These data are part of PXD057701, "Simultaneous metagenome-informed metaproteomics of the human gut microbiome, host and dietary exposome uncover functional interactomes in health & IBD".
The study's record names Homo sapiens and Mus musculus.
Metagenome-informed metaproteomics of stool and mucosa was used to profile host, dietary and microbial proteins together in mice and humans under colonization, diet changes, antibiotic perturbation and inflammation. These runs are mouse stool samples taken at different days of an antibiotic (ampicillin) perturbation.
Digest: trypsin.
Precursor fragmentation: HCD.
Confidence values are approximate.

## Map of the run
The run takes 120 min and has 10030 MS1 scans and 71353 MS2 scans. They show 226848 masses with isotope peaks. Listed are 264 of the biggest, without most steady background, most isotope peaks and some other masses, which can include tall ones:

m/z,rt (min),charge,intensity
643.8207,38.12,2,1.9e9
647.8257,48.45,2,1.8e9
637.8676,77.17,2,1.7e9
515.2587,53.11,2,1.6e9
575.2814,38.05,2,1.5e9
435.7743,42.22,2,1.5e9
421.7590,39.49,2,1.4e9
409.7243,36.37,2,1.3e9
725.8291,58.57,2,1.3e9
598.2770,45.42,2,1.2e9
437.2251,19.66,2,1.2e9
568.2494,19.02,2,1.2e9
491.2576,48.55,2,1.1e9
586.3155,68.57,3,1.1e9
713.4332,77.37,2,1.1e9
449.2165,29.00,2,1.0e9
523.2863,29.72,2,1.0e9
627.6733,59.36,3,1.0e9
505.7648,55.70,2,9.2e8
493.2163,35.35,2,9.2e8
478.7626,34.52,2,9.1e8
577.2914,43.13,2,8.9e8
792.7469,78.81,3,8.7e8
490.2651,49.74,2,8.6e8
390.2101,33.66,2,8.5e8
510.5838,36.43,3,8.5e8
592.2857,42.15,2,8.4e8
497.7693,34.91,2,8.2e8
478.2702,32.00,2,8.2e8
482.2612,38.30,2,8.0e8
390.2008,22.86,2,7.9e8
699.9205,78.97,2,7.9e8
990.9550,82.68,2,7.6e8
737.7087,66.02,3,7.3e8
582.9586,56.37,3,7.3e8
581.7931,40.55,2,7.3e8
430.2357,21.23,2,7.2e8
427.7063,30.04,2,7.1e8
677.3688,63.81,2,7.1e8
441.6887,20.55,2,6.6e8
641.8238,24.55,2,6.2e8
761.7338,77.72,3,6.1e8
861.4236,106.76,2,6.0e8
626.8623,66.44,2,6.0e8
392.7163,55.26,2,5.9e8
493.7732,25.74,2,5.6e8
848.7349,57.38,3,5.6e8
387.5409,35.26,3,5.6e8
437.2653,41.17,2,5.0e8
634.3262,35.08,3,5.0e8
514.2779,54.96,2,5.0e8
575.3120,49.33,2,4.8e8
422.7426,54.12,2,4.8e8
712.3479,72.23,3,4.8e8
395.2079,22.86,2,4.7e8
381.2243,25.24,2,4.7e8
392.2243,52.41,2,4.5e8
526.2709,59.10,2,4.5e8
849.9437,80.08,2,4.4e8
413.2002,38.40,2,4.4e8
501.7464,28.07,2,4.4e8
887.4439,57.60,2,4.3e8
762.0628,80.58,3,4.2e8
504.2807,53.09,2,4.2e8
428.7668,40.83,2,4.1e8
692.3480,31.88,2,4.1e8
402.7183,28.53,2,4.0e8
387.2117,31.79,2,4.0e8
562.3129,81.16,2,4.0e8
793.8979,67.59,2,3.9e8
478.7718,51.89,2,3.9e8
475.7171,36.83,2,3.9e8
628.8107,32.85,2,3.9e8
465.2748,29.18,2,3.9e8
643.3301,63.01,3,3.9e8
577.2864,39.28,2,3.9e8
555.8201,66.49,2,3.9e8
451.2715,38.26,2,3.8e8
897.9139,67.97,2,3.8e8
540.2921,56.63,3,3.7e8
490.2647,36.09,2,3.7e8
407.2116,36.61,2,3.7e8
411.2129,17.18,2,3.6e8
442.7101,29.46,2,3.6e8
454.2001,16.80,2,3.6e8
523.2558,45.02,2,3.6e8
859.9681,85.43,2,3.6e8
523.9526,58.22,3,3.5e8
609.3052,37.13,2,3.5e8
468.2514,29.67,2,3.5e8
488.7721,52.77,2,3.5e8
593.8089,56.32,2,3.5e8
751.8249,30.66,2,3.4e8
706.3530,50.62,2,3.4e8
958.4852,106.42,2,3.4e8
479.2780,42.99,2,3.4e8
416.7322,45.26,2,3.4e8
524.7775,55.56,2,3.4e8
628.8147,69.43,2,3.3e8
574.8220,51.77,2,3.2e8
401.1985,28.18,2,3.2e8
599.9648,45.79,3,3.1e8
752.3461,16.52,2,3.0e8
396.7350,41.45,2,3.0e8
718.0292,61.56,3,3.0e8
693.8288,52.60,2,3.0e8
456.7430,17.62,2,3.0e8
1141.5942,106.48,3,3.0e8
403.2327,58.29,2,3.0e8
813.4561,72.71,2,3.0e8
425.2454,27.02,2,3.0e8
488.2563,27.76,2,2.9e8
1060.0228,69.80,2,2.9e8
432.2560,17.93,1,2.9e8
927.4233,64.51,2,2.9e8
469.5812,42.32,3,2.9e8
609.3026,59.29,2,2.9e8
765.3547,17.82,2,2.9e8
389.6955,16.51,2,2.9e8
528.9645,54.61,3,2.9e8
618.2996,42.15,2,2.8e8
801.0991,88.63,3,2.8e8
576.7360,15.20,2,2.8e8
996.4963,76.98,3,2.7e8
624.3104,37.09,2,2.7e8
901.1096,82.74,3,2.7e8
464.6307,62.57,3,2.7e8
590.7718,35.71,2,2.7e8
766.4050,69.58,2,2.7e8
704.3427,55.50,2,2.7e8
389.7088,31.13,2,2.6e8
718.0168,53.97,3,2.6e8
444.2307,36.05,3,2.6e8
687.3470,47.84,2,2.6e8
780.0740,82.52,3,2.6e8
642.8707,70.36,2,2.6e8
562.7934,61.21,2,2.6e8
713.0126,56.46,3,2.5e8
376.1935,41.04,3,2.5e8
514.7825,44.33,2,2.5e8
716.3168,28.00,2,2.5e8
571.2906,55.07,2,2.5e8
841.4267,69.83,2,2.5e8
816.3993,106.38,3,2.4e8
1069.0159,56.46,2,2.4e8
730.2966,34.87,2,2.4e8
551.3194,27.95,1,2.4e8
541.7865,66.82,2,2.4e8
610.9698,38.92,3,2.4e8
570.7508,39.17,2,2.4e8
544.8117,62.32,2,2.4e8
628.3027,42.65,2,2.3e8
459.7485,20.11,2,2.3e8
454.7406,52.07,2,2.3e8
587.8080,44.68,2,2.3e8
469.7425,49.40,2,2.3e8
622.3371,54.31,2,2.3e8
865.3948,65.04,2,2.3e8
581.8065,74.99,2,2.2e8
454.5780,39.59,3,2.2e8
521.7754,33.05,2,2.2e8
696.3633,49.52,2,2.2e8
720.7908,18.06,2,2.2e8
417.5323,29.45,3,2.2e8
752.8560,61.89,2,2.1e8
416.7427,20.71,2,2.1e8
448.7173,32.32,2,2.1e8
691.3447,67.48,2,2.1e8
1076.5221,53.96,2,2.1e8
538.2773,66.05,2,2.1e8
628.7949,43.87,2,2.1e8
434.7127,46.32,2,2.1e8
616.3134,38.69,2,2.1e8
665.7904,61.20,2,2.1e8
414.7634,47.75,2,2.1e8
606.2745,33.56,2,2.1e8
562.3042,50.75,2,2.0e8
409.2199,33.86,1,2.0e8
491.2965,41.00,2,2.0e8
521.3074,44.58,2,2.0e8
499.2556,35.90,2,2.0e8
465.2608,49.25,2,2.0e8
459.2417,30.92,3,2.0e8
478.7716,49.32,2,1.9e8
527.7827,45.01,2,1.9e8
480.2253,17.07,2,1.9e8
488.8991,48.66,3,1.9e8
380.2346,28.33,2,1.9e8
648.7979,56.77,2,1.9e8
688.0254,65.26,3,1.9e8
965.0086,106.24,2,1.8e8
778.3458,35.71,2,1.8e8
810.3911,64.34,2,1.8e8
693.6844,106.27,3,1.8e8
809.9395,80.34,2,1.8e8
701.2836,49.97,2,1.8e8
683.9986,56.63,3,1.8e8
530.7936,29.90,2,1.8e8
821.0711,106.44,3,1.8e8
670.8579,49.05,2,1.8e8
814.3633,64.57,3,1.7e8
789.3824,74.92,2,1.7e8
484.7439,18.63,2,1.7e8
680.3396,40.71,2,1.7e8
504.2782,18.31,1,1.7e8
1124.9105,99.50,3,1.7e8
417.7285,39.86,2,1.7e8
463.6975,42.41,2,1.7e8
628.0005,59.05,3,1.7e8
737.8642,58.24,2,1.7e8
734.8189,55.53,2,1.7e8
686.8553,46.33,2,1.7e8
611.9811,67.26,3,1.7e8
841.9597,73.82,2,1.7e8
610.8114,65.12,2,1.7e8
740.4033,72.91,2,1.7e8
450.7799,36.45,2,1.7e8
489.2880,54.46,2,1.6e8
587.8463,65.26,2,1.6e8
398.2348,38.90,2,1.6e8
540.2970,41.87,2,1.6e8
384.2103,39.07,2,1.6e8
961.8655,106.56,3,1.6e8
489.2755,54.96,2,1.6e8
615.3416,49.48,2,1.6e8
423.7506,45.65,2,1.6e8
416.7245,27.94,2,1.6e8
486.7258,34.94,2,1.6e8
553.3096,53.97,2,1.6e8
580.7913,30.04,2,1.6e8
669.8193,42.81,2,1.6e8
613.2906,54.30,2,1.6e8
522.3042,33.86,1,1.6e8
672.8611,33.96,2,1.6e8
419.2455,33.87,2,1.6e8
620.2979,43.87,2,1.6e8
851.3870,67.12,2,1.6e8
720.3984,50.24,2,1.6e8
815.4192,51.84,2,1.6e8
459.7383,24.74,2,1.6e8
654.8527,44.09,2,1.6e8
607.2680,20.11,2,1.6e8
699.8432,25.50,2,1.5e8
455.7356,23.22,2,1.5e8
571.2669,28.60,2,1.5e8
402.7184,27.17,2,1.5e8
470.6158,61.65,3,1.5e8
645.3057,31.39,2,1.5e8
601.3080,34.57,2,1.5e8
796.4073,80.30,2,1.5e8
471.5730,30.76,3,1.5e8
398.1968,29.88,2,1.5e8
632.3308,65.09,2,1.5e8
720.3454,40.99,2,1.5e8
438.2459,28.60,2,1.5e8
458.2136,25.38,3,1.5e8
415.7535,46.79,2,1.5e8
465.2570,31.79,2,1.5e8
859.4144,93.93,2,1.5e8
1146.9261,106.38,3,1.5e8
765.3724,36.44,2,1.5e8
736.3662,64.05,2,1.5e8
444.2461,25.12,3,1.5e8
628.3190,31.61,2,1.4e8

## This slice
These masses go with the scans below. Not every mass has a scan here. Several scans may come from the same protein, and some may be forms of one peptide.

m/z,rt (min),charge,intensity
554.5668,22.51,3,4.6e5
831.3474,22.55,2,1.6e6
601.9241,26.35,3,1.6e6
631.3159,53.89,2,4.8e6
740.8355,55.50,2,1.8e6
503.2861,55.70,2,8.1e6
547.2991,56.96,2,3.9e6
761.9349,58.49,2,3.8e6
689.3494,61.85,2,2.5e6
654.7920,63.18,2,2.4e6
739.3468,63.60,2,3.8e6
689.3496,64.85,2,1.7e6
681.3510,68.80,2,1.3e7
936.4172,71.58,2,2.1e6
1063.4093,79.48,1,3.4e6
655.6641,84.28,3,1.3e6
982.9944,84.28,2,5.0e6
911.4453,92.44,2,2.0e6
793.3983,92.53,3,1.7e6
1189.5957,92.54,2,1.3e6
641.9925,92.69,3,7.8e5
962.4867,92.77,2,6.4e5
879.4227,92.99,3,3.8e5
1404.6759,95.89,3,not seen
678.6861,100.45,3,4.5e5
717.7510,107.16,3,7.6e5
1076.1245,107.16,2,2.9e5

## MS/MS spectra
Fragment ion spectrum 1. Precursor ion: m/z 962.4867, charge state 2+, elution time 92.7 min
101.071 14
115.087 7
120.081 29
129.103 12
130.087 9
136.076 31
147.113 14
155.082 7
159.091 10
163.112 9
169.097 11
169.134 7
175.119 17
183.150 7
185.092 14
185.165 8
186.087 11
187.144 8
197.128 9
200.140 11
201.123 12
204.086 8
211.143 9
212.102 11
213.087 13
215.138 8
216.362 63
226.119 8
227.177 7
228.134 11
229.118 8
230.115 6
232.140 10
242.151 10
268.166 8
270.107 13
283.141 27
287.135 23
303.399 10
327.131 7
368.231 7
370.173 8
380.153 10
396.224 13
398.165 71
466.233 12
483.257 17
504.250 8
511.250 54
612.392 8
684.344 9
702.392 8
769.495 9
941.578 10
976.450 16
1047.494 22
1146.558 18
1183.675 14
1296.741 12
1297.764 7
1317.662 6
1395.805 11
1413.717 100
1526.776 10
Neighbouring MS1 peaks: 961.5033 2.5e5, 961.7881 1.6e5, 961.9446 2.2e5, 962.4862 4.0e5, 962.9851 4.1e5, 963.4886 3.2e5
Fragment ions:
175.119,y1 +R
466.233,y3 +YQ
684.344,y5 +AF
976.450,y7 +YE
1047.494,y8 +A
1146.558,y9 +V
1413.717,y12 +PAV
1526.776,y13 +L
213.087,b2 +DP
270.107,b3 +G
398.165,b4 +Q
511.250,b5 +L
380.153,b4-H2O
185.092,a2
370.173,a4
483.257,a5
155.082,internal PG
169.097,internal PA
183.150,internal LP-CO
186.087,internal GQ
211.143,internal LP
242.151,internal QL
268.166,internal PAV
283.141,internal PGQ
396.224,internal PGQL
101.071,imm. Q
120.081,imm. F
136.076,imm. Y
Leading candidate: DPGQLPAVVAYEAFYQR (very strong)
From: NPC1-like intracellular cholesterol transporter 1 (Npc1l1, Q6T3U4, Mus musculus)

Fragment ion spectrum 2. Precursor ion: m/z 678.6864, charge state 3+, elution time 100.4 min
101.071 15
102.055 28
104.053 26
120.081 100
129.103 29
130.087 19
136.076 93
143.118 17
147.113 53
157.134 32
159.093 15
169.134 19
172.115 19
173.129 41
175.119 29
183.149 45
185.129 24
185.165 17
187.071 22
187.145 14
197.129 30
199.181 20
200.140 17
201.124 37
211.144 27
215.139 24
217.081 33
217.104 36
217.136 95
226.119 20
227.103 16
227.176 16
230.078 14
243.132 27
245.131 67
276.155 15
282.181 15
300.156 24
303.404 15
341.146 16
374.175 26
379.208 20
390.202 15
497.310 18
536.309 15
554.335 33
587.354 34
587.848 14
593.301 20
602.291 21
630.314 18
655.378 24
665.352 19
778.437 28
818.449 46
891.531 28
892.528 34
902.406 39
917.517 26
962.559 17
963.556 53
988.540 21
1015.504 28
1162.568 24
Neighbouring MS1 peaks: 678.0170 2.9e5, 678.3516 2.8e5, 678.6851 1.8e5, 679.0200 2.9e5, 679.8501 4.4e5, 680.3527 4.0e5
Fragment ions:
147.113,y1 +K
497.310,y5
554.335,y6 +G
655.378,y7 +T
818.449,y8 +Y
917.517,y9 +V
988.540,y10 +A
129.103,y1-H2O
130.087,y1-NH3
102.055,imm. E
136.076,imm. Y
Leading candidate: DGEEADSLLLAVYTGPGPVK with an M+3 precursor (strong)
From: Enteropeptidase (TMPRSS15, P98073, Homo sapiens)

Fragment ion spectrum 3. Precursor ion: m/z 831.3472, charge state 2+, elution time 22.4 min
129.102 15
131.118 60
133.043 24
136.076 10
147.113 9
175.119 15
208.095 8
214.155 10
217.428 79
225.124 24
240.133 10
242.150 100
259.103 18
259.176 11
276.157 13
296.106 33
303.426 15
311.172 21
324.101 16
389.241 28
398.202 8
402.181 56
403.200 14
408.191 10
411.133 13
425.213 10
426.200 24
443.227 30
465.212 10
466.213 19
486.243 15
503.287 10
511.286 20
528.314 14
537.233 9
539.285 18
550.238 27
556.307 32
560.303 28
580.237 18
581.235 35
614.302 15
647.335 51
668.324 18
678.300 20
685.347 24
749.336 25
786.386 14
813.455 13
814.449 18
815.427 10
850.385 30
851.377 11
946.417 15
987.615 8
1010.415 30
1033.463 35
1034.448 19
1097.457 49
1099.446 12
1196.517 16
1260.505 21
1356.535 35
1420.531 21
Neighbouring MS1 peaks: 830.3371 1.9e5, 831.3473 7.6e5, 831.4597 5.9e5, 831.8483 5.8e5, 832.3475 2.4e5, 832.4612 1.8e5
Fragment ions:
175.119,y1 +R
403.200,y3 +NN
550.238,y4 +M[Oxidation]
678.300,y5 +Q
749.336,y6 +A
850.385,y7 +T
1010.415,y8 +C[Carbamidomethyl]
1097.457,y9 +S
1260.505,y10 +Y
1420.531,y11 +C[Carbamidomethyl]
242.150,b2 +LQ
402.181,b3 +C[Carbamidomethyl]
486.243,y4-CH4SO
614.302,y5-CH4SO
786.386,y7-CH4SO
946.417,y8-CH4SO
1196.517,y10-CH4SO
1356.535,y11-CH4SO
225.124,b2-NH3
214.155,a2
411.133,internal C[Carbamidomethyl]YS
133.043,imm. C(cam)
136.076,imm. Y
Leading candidate: LQC[Carbamidomethyl]YSC[Carbamidomethyl]TAQM[Oxidation]NNR (very strong)
From: Prostate stem cell antigen (Psca, P57096, Mus musculus)

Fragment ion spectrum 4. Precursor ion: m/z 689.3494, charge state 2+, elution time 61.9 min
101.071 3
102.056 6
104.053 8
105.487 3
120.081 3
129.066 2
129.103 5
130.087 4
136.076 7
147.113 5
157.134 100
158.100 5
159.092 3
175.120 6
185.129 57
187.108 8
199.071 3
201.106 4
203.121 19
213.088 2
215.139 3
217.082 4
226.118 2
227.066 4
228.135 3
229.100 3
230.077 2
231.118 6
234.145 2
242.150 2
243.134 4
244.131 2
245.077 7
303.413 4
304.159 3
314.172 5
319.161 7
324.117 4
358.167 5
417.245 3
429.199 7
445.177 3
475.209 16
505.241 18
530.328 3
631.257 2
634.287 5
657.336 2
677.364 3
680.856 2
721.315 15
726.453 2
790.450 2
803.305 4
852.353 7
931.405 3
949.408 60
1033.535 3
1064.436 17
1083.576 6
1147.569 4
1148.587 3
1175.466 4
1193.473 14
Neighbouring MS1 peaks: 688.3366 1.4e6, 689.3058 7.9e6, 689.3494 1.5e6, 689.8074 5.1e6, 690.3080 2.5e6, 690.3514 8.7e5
Fragment ions:
175.120,y1 +R
304.159,y2 +E
417.245,y3 +L
530.328,y4 +L
677.364,y5 +M[Oxidation]
790.450,y6 +L
1033.535,y8 +DQ
1147.569,y9 +N
231.118,b2 +MV
726.453,y6-CH4SO
1083.576,y9-CH4SO
203.121,a2
101.071,imm. Q
102.056,imm. E
104.053,imm. M
Leading candidate: MVNDQLM[Oxidation]LLER (strong)
From: Aminopeptidase NAALADL1 (Naaladl1, Q7M758, Mus musculus)

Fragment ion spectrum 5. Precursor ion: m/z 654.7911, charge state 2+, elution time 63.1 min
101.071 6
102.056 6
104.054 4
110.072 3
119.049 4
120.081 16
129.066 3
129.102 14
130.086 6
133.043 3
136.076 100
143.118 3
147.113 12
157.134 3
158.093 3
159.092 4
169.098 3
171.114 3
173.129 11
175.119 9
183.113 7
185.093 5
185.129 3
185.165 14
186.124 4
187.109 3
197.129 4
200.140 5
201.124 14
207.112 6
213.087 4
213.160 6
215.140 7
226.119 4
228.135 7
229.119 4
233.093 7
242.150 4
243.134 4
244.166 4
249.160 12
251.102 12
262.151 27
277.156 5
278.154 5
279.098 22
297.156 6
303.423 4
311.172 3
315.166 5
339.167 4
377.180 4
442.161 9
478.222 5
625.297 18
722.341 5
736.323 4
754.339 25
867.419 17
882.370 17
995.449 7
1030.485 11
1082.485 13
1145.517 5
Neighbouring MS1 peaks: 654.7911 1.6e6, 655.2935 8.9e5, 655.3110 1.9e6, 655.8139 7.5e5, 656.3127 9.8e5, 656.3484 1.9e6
Fragment ions:
175.119,y1 +R
262.151,y2 +S
377.180,y3 +D
478.222,y4 +T
625.297,y5 +F
754.339,y6 +E
867.419,y7 +L
1030.485,y8 +Y
1145.517,y9 +D
279.098,b2 +YD
442.161,b3 +Y
158.093,y1-NH3
736.323,y6-H2O
251.102,a2
215.140,internal LE-CO
243.134,internal LE
249.160,internal YL-CO
277.156,internal YL
102.056,imm. E
120.081,imm. F
136.076,imm. Y
Leading candidate: YDYLEFTDSR (very strong)
From: Zinc finger ZZ-type and EF-hand domain-containing protein 1 (Zzef1, Q5SSH7, Mus musculus)

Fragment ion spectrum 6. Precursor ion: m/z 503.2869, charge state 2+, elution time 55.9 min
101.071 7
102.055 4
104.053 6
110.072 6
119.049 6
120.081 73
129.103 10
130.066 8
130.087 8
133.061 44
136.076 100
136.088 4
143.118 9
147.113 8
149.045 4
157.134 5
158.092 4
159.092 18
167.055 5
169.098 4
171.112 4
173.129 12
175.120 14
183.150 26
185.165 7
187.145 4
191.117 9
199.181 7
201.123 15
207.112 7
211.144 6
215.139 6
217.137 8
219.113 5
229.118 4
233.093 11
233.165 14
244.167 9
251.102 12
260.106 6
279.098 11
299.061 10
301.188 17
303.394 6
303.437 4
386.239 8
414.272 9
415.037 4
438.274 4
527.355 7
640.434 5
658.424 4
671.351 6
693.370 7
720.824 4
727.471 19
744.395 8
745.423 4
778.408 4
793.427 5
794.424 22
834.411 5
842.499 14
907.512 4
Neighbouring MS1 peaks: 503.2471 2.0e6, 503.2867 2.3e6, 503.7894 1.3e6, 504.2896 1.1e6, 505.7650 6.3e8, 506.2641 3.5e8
Fragment ions:
147.113,y1 +K
244.167,y2 +P
301.188,y3 +G
414.272,y4 +L
527.355,y5 +L
640.434,y6 +L
727.471,y7 +S
842.499,y8 +D
279.098,b2 +YD
129.103,y1-H2O
130.087,y1-NH3
744.395,b7-H2O
251.102,a2
136.076,imm. Y
Leading candidate: YDSLLLGPK (very strong)
From: NPC1-like intracellular cholesterol transporter 1 (Npc1l1, Q6T3U4, Mus musculus)

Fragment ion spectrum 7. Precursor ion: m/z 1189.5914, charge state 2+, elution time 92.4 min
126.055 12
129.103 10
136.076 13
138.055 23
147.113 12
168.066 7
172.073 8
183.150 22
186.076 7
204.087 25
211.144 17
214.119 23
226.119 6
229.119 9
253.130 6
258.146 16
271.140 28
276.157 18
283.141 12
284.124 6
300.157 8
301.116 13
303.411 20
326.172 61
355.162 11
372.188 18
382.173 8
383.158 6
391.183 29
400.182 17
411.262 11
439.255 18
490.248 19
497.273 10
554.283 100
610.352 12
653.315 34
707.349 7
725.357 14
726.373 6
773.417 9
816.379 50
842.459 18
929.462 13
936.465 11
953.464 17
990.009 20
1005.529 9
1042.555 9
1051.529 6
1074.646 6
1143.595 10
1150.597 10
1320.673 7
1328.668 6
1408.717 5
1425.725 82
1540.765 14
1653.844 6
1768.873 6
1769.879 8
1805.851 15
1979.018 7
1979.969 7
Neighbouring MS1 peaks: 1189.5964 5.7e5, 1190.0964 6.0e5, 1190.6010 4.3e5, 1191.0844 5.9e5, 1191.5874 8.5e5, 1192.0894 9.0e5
Fragment ions:
147.113,y1 +K
276.157,y2 +E
391.183,y3 +D
490.248,y4 +V
653.315,y5 +Y
816.379,y6 +Y
929.462,y7 +I
1042.555,y8 +L
1143.595,y9 +T
1328.668,y11 +GQ
1425.725,y12 +P
1540.765,y13 +D
1653.844,y14 +L
1768.873,y15 +D
1979.018,y17 +PL
990.009,y17^2
214.119,b2 +VN
271.140,b3 +G
400.182,b4 +E
725.357,b7 +PLD
953.464,b9 +LD
129.103,y1-H2O
258.146,y2-H2O
1408.717,y12-NH3
253.130,b3-H2O
382.173,b4-H2O
383.158,b4-NH3
707.349,b7-H2O
372.188,a4
172.073,internal NG
183.150,internal PL-CO
211.144,internal PL
229.119,internal LD
283.141,internal PGQ
284.124,internal GEP
301.116,internal NGE
326.172,internal PLD
439.255,internal PLDL
497.273,internal PGQTL
554.283,internal PLDLD
136.076,imm. Y
1769.879,y15 M+1
Leading candidate: VNGEPLDLDPGQTLIYYVDEK (very strong)
From: Epithelial cell adhesion molecule (Epcam, Q99JW5, Mus musculus)

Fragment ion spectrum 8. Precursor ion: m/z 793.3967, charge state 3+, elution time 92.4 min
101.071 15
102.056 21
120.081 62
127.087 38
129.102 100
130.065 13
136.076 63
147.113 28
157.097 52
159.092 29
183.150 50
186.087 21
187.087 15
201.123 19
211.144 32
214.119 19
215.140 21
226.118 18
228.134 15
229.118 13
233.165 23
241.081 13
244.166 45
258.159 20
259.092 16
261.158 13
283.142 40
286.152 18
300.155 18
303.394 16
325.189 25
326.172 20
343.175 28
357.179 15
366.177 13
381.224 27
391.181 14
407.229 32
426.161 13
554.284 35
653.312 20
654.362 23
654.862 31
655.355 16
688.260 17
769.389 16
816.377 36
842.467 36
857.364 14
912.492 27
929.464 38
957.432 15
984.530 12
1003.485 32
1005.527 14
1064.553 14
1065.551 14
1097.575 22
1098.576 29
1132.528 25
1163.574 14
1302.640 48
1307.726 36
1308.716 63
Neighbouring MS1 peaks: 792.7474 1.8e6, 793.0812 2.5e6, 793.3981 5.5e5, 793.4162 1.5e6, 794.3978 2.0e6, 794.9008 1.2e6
The same neutral mass as scan 7, in a different charge state and at about the same time. Recurring here: scan 7's b2, y1, y3, y5, y6 and y7.
Fragment ions:
147.113,y1 +K
391.181,y3 +DE
653.312,y5 +YV
816.377,y6 +Y
929.464,y7 +I
214.119,b2 +VN
129.102,y1-H2O
187.087,y3-H2O^2
101.071,imm. Q
102.056,imm. E
136.076,imm. Y
Leading candidate: VNGEPLDLDPGQTLIYYVDEK (strong)
From: Epithelial cell adhesion molecule (Epcam, Q99JW5, Mus musculus)
Likely also present: GVEEGQEQVIPINAGDLFVHPK (3+, m/z 792.75): b2 157.097, y2 244.166, y3 381.224, b8 857.364, y8 912.492, y10 1097.575

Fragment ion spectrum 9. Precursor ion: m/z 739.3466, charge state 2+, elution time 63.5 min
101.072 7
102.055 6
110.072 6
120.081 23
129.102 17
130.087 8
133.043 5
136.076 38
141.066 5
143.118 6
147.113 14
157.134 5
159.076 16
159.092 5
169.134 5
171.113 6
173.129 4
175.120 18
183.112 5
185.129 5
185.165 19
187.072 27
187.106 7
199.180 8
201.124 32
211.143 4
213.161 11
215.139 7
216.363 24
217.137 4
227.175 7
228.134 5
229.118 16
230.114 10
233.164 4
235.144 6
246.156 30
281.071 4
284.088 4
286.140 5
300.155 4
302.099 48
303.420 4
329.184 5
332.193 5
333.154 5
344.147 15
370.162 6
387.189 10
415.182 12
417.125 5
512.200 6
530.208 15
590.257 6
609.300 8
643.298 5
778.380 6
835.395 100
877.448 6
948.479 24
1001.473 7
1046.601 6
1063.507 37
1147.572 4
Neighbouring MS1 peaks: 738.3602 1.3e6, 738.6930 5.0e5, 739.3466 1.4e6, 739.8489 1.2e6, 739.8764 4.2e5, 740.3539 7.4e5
Fragment ions:
175.120,y1 +R
246.156,y2 +A
609.300,y5 +TFD
835.395,y7 +PE
948.479,y8 +L
1063.507,y9 +D
187.072,b2 +GE
302.099,b3 +D
415.182,b4 +I
530.208,b5 +D
643.298,b6 +L
284.088,b3-H2O
512.200,b5-H2O
159.076,a2
387.189,a4
201.124,internal DI-CO
211.143,internal LP
229.118,internal DI
344.147,internal DID
102.055,imm. E
120.081,imm. F
Leading candidate: GEDIDLPETFDAR (very strong)
From: Cathepsin B (Ctsb, P10605, Mus musculus)

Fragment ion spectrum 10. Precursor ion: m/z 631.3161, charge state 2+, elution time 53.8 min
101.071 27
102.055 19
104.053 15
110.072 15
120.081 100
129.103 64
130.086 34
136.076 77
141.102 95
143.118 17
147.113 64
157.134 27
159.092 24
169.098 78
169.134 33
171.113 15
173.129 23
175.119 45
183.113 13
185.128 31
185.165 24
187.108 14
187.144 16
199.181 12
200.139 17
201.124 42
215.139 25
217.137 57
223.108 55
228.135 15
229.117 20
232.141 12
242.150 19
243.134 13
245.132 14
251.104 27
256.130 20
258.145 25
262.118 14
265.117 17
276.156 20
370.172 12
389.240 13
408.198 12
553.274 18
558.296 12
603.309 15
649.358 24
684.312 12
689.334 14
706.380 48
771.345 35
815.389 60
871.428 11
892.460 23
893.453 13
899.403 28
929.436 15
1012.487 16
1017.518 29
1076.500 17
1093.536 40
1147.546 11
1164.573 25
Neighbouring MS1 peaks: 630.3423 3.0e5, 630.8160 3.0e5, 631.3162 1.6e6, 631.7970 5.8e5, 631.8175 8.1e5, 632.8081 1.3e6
Fragment ions:
147.113,y1 +K
276.156,y2 +E
389.240,y3 +L
649.358,y5 +PY
706.380,y6 +G
892.460,y7 +W
1093.536,y9 +SN
1164.573,y10 +A
169.098,b2 +PA
256.130,b3 +S
370.172,b4 +N
129.103,y1-H2O
130.086,y1-NH3
258.145,y2-H2O
1076.500,y9-NH3
1147.546,y10-NH3
141.102,a2
228.135,a3
102.055,imm. E
136.076,imm. Y
159.092,imm. W
Leading candidate: PASNWGPYLEK (very strong)
From: Sodium- and chloride-dependent neutral and basic amino acid transporter B(0+) (Slc6a14, Q9JMA9, Mus musculus)

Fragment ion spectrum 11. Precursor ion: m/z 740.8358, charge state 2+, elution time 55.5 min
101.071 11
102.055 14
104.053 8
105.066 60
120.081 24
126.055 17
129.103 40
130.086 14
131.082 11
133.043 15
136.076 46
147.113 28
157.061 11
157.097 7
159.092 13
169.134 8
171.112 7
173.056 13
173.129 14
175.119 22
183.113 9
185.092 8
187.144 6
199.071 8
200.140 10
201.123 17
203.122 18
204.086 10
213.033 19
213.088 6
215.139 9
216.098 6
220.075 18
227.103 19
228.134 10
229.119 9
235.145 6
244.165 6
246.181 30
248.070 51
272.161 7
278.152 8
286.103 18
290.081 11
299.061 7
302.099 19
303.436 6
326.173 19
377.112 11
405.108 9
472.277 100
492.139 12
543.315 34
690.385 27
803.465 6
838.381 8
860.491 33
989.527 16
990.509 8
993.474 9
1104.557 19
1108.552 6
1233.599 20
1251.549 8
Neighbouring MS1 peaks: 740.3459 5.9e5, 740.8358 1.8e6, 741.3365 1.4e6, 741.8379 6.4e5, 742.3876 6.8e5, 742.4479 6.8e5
Fragment ions: -
Leading candidate: not identified

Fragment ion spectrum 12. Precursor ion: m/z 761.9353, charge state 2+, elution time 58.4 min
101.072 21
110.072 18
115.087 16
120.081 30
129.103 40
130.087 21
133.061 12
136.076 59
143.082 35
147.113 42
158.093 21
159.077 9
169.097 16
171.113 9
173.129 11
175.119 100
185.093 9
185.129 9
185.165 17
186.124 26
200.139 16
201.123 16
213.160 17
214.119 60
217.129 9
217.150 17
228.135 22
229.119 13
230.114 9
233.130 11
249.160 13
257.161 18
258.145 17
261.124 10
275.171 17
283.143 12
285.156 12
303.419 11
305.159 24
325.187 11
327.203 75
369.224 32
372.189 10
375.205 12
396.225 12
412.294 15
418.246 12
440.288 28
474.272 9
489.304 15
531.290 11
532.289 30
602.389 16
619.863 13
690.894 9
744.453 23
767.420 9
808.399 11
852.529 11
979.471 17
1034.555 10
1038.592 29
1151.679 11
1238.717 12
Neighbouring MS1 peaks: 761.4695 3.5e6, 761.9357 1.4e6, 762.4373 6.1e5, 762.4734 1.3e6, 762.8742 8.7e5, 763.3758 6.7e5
Fragment ions:
147.113,y1 +K
275.171,y2 +Q
489.304,y4 +TL
602.389,y5 +L
852.529,y7 +HI
1038.592,y9 +GE
1151.679,y10 +L
1238.717,y11 +S
619.863,y11^2
690.894,y13^2 +AA
143.082,b2 +AA
214.119,b3 +A
285.156,b4 +A
372.189,b5 +S
808.399,b9
1034.555,b11 +IL
129.103,y1-H2O
130.087,y1-NH3
257.161,y2-H2O
258.145,y2-NH3
115.087,a2
186.124,a3
230.114,internal AAS
101.072,imm. Q
110.072,imm. H
Leading candidate: AAAASLGEHILTLQK (very strong)
From: Aminopeptidase NAALADL1 (Naaladl1, Q7M758, Mus musculus)

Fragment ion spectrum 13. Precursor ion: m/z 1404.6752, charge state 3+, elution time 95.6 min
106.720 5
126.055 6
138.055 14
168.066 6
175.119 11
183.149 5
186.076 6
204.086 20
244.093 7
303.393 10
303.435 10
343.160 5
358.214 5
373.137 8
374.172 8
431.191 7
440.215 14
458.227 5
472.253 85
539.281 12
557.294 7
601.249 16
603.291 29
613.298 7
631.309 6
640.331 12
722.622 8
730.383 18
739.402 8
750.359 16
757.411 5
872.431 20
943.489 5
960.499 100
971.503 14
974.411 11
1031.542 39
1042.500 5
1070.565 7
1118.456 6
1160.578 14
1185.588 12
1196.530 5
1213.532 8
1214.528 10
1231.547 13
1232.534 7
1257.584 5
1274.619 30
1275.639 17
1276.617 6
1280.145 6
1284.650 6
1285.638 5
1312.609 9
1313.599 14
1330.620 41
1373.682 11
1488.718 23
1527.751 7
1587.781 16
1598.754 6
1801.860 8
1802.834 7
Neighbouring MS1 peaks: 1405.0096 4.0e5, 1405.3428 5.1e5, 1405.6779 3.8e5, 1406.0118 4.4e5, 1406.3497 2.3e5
Fragment ions: -
Leading candidate: none found

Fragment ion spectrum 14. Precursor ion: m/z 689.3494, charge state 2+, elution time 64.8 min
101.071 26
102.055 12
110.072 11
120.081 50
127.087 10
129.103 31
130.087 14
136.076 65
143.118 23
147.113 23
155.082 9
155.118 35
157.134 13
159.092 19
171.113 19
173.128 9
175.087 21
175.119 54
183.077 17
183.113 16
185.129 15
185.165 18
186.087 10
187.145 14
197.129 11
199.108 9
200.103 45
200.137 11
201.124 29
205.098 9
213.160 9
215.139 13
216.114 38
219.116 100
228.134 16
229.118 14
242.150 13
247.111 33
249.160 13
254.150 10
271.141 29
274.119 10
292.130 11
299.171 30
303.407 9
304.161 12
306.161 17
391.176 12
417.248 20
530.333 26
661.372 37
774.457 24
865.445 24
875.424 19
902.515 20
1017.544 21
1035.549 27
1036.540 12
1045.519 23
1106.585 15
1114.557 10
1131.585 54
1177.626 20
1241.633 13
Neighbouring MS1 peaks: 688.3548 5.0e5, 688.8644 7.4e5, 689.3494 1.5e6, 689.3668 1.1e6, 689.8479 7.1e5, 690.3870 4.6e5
Same precursor as scan 4, but 3 min later. A modification may sit on another residue here, which would move the fragments between the two sites. The peaks in common include that scan's y1, y2, y3 and y4.
Fragment ions:
175.119,y1 +R
304.161,y2 +E
417.248,y3 +L
530.333,y4 +L
661.372,y5 +M
774.457,y6 +L
902.515,y7 +Q
1017.544,y8 +D
1131.585,y9 +N
247.111,b2 +M[Oxidation]V
1114.557,y9-NH3
183.113,b2-CH4SO
219.116,a2
101.071,imm. Q
102.055,imm. E
Leading candidate: M[Oxidation]VNDQLMLLER (very strong)
From: Aminopeptidase NAALADL1 (Naaladl1, Q7M758, Mus musculus)

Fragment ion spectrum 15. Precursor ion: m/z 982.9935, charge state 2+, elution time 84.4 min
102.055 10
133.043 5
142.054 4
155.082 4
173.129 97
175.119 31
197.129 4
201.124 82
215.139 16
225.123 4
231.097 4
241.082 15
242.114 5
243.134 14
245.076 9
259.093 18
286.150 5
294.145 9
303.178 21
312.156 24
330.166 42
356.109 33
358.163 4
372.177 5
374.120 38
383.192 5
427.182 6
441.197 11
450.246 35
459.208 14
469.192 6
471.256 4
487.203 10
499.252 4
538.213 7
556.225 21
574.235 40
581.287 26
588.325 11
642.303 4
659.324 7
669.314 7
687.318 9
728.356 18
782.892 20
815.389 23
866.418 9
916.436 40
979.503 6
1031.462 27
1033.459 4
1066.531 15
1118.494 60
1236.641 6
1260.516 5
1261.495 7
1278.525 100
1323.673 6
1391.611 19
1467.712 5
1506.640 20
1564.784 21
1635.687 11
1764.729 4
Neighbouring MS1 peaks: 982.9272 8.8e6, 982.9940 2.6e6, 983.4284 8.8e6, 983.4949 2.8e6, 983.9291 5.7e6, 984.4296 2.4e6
Fragment ions:
175.119,y1 +R
588.325,y4 +NWI
866.418,y6 +YD
979.503,y7 +I
1066.531,y8 +S
1236.641,y10 +GL
1323.673,y11 +S
1467.712,y13 +GS
1564.784,y14 +P
782.892,y14^2
243.134,b2 +EI
330.166,b3 +S
642.303,b7
225.123,b2-H2O
312.156,b3-H2O
383.192,b4-H2O
102.055,a1
215.139,a2
242.114,internal PGS
499.252,internal PGSSGL
Leading candidate: EISAPGSSGLSIYDNWIR (very strong)
From: Aminopeptidase NAALADL1 (Naaladl1, Q7M758, Mus musculus)
Likely also present: SLEEDIC[Carbamidomethyl]SDTSFMFQR (2+, m/z 982.93): b2 201.124, y2 303.178, y3 450.246, b4 459.208, b5 574.235, y4 581.287, b6 687.318, y5 728.356, y6 815.389, y7 916.436, y8 1031.462, y9 1118.494, y10 1278.525, y11 1391.611, y12 1506.640, y13 1635.687, y14 1764.729

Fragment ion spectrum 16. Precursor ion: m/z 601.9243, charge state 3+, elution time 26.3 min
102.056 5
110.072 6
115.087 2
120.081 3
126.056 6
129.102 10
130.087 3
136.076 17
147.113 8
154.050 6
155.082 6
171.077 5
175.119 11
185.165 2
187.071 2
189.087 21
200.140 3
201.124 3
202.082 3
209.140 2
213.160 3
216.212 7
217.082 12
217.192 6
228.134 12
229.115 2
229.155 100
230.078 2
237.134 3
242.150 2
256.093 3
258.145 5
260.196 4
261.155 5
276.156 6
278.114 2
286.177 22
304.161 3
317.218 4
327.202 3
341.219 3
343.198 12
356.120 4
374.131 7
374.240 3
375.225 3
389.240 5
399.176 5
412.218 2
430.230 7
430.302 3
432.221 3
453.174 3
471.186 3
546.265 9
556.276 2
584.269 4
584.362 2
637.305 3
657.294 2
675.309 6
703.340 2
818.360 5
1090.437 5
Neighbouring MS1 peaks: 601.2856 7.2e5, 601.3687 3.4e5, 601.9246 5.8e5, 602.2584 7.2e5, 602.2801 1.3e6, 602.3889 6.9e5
Fragment ions:
175.119,y1 +R
304.161,y2 +E
432.221,y3 +Q
546.265,y4 +N
675.309,y5 +E
1090.437,y9
217.082,b2 +SE
657.294,y5-H2O
189.087,a2
102.056,imm. E
110.072,imm. H
120.081,imm. F
Leading candidate: SENFHVGENDENQER (strong)
From: Sodium- and chloride-dependent neutral and basic amino acid transporter B(0+) (Slc6a14, Q9JMA9, Mus musculus)

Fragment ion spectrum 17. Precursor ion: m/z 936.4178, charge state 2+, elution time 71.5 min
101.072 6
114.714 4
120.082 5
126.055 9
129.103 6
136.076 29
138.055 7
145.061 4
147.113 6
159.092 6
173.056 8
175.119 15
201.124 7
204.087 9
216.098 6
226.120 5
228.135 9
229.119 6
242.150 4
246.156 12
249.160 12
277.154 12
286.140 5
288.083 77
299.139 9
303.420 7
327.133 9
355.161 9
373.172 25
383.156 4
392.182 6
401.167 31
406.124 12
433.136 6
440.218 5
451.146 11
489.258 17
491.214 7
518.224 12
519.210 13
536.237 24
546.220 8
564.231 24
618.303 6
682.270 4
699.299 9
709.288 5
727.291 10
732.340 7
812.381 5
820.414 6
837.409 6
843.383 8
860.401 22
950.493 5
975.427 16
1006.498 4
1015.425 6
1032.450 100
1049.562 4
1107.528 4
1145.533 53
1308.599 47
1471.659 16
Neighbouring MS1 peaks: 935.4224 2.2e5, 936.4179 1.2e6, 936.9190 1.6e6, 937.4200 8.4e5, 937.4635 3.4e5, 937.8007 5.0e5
Fragment ions: -
Leading candidate: no peptide assigned

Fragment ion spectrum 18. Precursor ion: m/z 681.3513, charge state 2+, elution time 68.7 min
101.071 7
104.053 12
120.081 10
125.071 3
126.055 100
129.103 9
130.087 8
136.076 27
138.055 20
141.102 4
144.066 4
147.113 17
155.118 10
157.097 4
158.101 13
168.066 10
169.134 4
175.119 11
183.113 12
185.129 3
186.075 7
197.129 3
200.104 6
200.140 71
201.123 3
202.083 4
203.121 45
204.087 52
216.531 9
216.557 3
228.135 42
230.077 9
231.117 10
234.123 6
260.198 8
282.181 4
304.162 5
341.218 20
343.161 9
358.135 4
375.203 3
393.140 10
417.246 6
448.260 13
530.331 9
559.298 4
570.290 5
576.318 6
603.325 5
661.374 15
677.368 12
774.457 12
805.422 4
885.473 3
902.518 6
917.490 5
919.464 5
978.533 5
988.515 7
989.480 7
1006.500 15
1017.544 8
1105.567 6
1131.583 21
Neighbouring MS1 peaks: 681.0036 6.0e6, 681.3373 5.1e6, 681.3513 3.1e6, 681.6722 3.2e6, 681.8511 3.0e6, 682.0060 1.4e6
Relative to scan 4, this peptide measures about 16.00 Da lighter. Shared peaks include that scan's b2, y1, y2, y3 and y4. Shifted by that mass: that scan's y5 to 661.374, y6 to 774.457, y8 to 1017.544, y9 to 1131.583.
Fragment ions:
175.119,y1 +R
304.162,y2 +E
417.246,y3 +L
530.331,y4 +L
661.374,y5 +M
774.457,y6 +L
902.518,y7 +Q
1017.544,y8 +D
1131.583,y9 +N
231.117,b2 +MV
203.121,a2
358.135,internal NDQ
101.071,imm. Q
104.053,imm. M
Leading candidate: MVNDQLMLLER (very strong)
From: Aminopeptidase NAALADL1 (Naaladl1, Q7M758, Mus musculus)

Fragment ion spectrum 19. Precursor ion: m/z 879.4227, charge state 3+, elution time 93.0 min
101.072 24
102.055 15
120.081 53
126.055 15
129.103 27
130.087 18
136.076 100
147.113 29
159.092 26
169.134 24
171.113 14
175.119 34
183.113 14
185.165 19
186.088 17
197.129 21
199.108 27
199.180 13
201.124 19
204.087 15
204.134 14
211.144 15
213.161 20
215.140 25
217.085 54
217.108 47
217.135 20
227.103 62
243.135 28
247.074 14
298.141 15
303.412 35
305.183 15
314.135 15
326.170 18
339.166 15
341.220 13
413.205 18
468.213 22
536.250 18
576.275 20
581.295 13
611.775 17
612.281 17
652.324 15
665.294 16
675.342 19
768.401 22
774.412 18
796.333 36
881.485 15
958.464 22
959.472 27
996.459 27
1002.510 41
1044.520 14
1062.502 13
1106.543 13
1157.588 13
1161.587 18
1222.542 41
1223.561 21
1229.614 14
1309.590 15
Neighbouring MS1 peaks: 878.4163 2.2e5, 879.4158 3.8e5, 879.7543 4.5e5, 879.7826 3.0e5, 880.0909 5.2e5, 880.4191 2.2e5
Fragment ions:
147.113,y1 +K
204.134,y2 +G
305.183,y3 +T
536.250,y5 +C[Carbamidomethyl]A
665.294,y6 +E
796.333,y7 +M
996.459,y9 +SI
1222.542,y11 +PE
611.775,y11^2
1309.590,y12 +S
171.113,b2 +LG
768.401,b7
1002.510,b9 +YA
129.103,y1-H2O
130.087,y1-NH3
298.141,internal APE
314.135,internal SPE
326.170,internal PEV
341.220,internal LQV
413.205,internal PEVS
101.072,imm. Q
102.055,imm. E
136.076,imm. Y
612.281,y11^2 M+1
Leading candidate: LGPC[Carbamidomethyl]LQVYAPEVSPESIMEC[Carbamidomethyl]ATGK (very strong)
From: Gamma-interferon-inducible lysosomal thiol reductase (Ifi30, Q9ESY9, Mus musculus)

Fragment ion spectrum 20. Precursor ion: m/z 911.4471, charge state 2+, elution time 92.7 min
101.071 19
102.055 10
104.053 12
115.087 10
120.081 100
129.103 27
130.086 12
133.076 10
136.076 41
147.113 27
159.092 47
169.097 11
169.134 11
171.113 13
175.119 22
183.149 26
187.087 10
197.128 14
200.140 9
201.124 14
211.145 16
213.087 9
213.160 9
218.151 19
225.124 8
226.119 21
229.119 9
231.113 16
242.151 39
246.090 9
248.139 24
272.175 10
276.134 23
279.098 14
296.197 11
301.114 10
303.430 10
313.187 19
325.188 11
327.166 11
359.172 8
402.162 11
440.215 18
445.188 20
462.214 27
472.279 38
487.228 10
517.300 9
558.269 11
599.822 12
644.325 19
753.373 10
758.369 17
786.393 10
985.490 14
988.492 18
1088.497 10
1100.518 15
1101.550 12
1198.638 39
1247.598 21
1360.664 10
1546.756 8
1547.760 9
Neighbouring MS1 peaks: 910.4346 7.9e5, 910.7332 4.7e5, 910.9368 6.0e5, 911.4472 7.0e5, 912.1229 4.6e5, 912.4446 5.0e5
Fragment ions:
147.113,y1 +K
218.151,y2 +A
644.325,y6
758.369,y7 +N
985.490,y9 +VQ
1100.518,y10 +D
1247.598,y11 +F
1360.664,y12 +I
1546.756,y13 +W
276.134,b2 +QF
462.214,b3 +W
129.103,y1-H2O
130.086,y1-NH3
200.140,y2-H2O
201.124,y2-NH3
445.188,b3-NH3
558.269,b4-NH3
101.071,a1
248.139,a2
120.081,imm. F
159.092,imm. W
1547.760,y13 M+1
Leading candidate: QFWIFDVQNPDDVAK (very strong)
From: Platelet glycoprotein 4 (Cd36, Q08857, Mus musculus)

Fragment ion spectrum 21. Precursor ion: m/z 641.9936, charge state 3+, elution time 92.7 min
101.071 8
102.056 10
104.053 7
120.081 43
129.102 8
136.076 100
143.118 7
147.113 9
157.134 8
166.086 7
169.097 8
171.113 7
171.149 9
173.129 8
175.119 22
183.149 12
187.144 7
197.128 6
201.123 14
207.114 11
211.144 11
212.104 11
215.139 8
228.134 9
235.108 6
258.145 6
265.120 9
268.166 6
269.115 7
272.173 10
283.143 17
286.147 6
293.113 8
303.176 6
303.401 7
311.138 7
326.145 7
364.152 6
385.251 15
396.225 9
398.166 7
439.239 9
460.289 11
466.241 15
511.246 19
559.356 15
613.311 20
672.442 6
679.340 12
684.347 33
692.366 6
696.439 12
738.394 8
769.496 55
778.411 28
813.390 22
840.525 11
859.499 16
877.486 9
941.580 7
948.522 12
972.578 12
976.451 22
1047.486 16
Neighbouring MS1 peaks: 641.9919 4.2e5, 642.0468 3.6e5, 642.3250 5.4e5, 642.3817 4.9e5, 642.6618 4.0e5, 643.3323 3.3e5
Same neutral mass as scan 1, at another charge and at about the same time. Recurring here: scan 1's b4, b5, y1, y3, y5, y7 and y8.
Fragment ions:
175.119,y1 +R
303.176,y2 +Q
466.241,y3 +Y
613.311,y4 +F
684.347,y5 +A
813.390,y6 +E
976.451,y7 +Y
1047.486,y8 +A
398.166,b4
511.246,b5 +L
679.340,b7 +PA
778.411,b8 +V
877.486,b9 +V
948.522,b10 +A
286.147,y2-NH3
143.118,internal AV-CO
169.097,internal PA
171.113,internal AV
183.149,internal LP-CO
207.114,internal AY-CO
211.144,internal LP
235.108,internal AY
265.120,internal YE-CO
268.166,internal PAV
283.143,internal PGQ
293.113,internal YE
311.138,internal FY
364.152,internal AYE
396.225,internal PGQL
101.071,imm. Q
102.056,imm. E
120.081,imm. F
136.076,imm. Y
Leading candidate: DPGQLPAVVAYEAFYQR (very strong)
From: NPC1-like intracellular cholesterol transporter 1 (Npc1l1, Q6T3U4, Mus musculus)

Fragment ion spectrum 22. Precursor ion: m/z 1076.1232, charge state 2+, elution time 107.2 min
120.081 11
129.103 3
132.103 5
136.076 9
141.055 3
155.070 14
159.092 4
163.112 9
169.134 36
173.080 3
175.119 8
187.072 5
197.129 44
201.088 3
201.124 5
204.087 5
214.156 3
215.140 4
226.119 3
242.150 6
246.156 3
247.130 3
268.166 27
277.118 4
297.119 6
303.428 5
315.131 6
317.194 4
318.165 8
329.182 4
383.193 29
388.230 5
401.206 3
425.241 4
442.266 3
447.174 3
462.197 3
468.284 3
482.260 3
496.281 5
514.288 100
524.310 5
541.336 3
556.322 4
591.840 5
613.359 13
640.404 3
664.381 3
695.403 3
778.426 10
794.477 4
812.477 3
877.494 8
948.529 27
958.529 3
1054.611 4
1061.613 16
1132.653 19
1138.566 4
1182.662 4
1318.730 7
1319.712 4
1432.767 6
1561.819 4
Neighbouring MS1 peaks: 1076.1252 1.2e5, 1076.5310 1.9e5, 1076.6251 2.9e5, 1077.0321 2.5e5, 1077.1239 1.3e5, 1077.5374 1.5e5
Fragment ions:
132.103,y1 +L
247.130,y2 +D
318.165,y3 +A
514.288,y5 +PV
613.359,y6 +V
242.150,b2 +QL
329.182,b3 +S
442.266,b4 +I
541.336,b5 +V
640.404,b6 +V
812.477,b8 +TA
1054.611,b10 +LE
1182.662,b12 +GA
496.281,y5-H2O
425.241,b4-NH3
524.310,b5-NH3
794.477,b8-H2O
214.156,a2
268.166,internal PVA
383.193,internal PVAD
Leading candidate: QLSIVVTALEGAAATLVPVADL (very strong)
From: Aminopeptidase NAALADL1 (Naaladl1, Q7M758, Mus musculus)
Likely also present: EANFEENWAIAVNYLAAAR (2+, m/z 1076.53): y1 175.119, b2 201.088, y2 246.156, b3 315.131, y3 317.194, y4 388.230, b4 462.197, y6 664.381, y7 778.426, y8 877.494, y9 948.529, y10 1061.613, y11 1132.653, y12 1318.730, y13 1432.767, y14 1561.819

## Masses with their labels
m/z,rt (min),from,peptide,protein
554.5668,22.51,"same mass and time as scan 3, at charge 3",LQC[Carbamidomethyl]YSC[Carbamidomethyl]TAQM[Oxidation]NNR,Psca
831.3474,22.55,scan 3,LQC[Carbamidomethyl]YSC[Carbamidomethyl]TAQM[Oxidation]NNR,Psca
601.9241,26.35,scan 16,SENFHVGENDENQER,Slc6a14
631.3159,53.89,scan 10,PASNWGPYLEK,Slc6a14
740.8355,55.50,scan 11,no label,-
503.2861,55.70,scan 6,YDSLLLGPK,Npc1l1
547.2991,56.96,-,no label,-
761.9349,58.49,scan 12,AAAASLGEHILTLQK,Naaladl1
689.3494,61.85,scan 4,MVNDQLM[Oxidation]LLER,Naaladl1
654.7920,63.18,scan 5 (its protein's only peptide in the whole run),YDYLEFTDSR,Zzef1 (rests on one peptide)
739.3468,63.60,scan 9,GEDIDLPETFDAR,Ctsb
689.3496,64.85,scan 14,M[Oxidation]VNDQLMLLER,Naaladl1
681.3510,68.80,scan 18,MVNDQLMLLER,Naaladl1
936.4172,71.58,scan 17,no label,-
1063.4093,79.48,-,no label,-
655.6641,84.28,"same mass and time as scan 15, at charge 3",EISAPGSSGLSIYDNWIR,Naaladl1
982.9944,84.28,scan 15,EISAPGSSGLSIYDNWIR,Naaladl1
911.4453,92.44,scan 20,QFWIFDVQNPDDVAK,Cd36
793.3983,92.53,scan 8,VNGEPLDLDPGQTLIYYVDEK,Epcam
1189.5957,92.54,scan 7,VNGEPLDLDPGQTLIYYVDEK,Epcam
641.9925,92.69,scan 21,DPGQLPAVVAYEAFYQR,Npc1l1
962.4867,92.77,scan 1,DPGQLPAVVAYEAFYQR,Npc1l1
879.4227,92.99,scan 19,LGPC[Carbamidomethyl]LQVYAPEVSPESIMEC[Carbamidomethyl]ATGK,Ifi30
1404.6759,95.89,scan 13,no label,-
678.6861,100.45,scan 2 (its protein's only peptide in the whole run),DGEEADSLLLAVYTGPGPVK with an M+3 precursor,TMPRSS15 (rests on one peptide)
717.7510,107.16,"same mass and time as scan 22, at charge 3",QLSIVVTALEGAAATLVPVADL,Naaladl1
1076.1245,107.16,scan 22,QLSIVVTALEGAAATLVPVADL,Naaladl1

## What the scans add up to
- Scans 1, 6 and 21: 2 peptides of NPC1-like intracellular cholesterol transporter 1 (Npc1l1, Q6T3U4, Mus musculus). These scans cover residues 146-162 and 422-430 of its 1333 residues.
- Scans 4, 12, 14, 15, 18 and 22: 4 peptides of Aminopeptidase NAALADL1 (Naaladl1, Q7M758, Mus musculus). These scans cover residues 477-494, 635-649, 659-669 and 724-745 of its 745 residues.
- Scans 10 and 16: 2 peptides of Sodium- and chloride-dependent neutral and basic amino acid transporter B(0+) (Slc6a14, Q9JMA9, Mus musculus). These scans cover residues 22-36 and 598-608 of its 638 residues.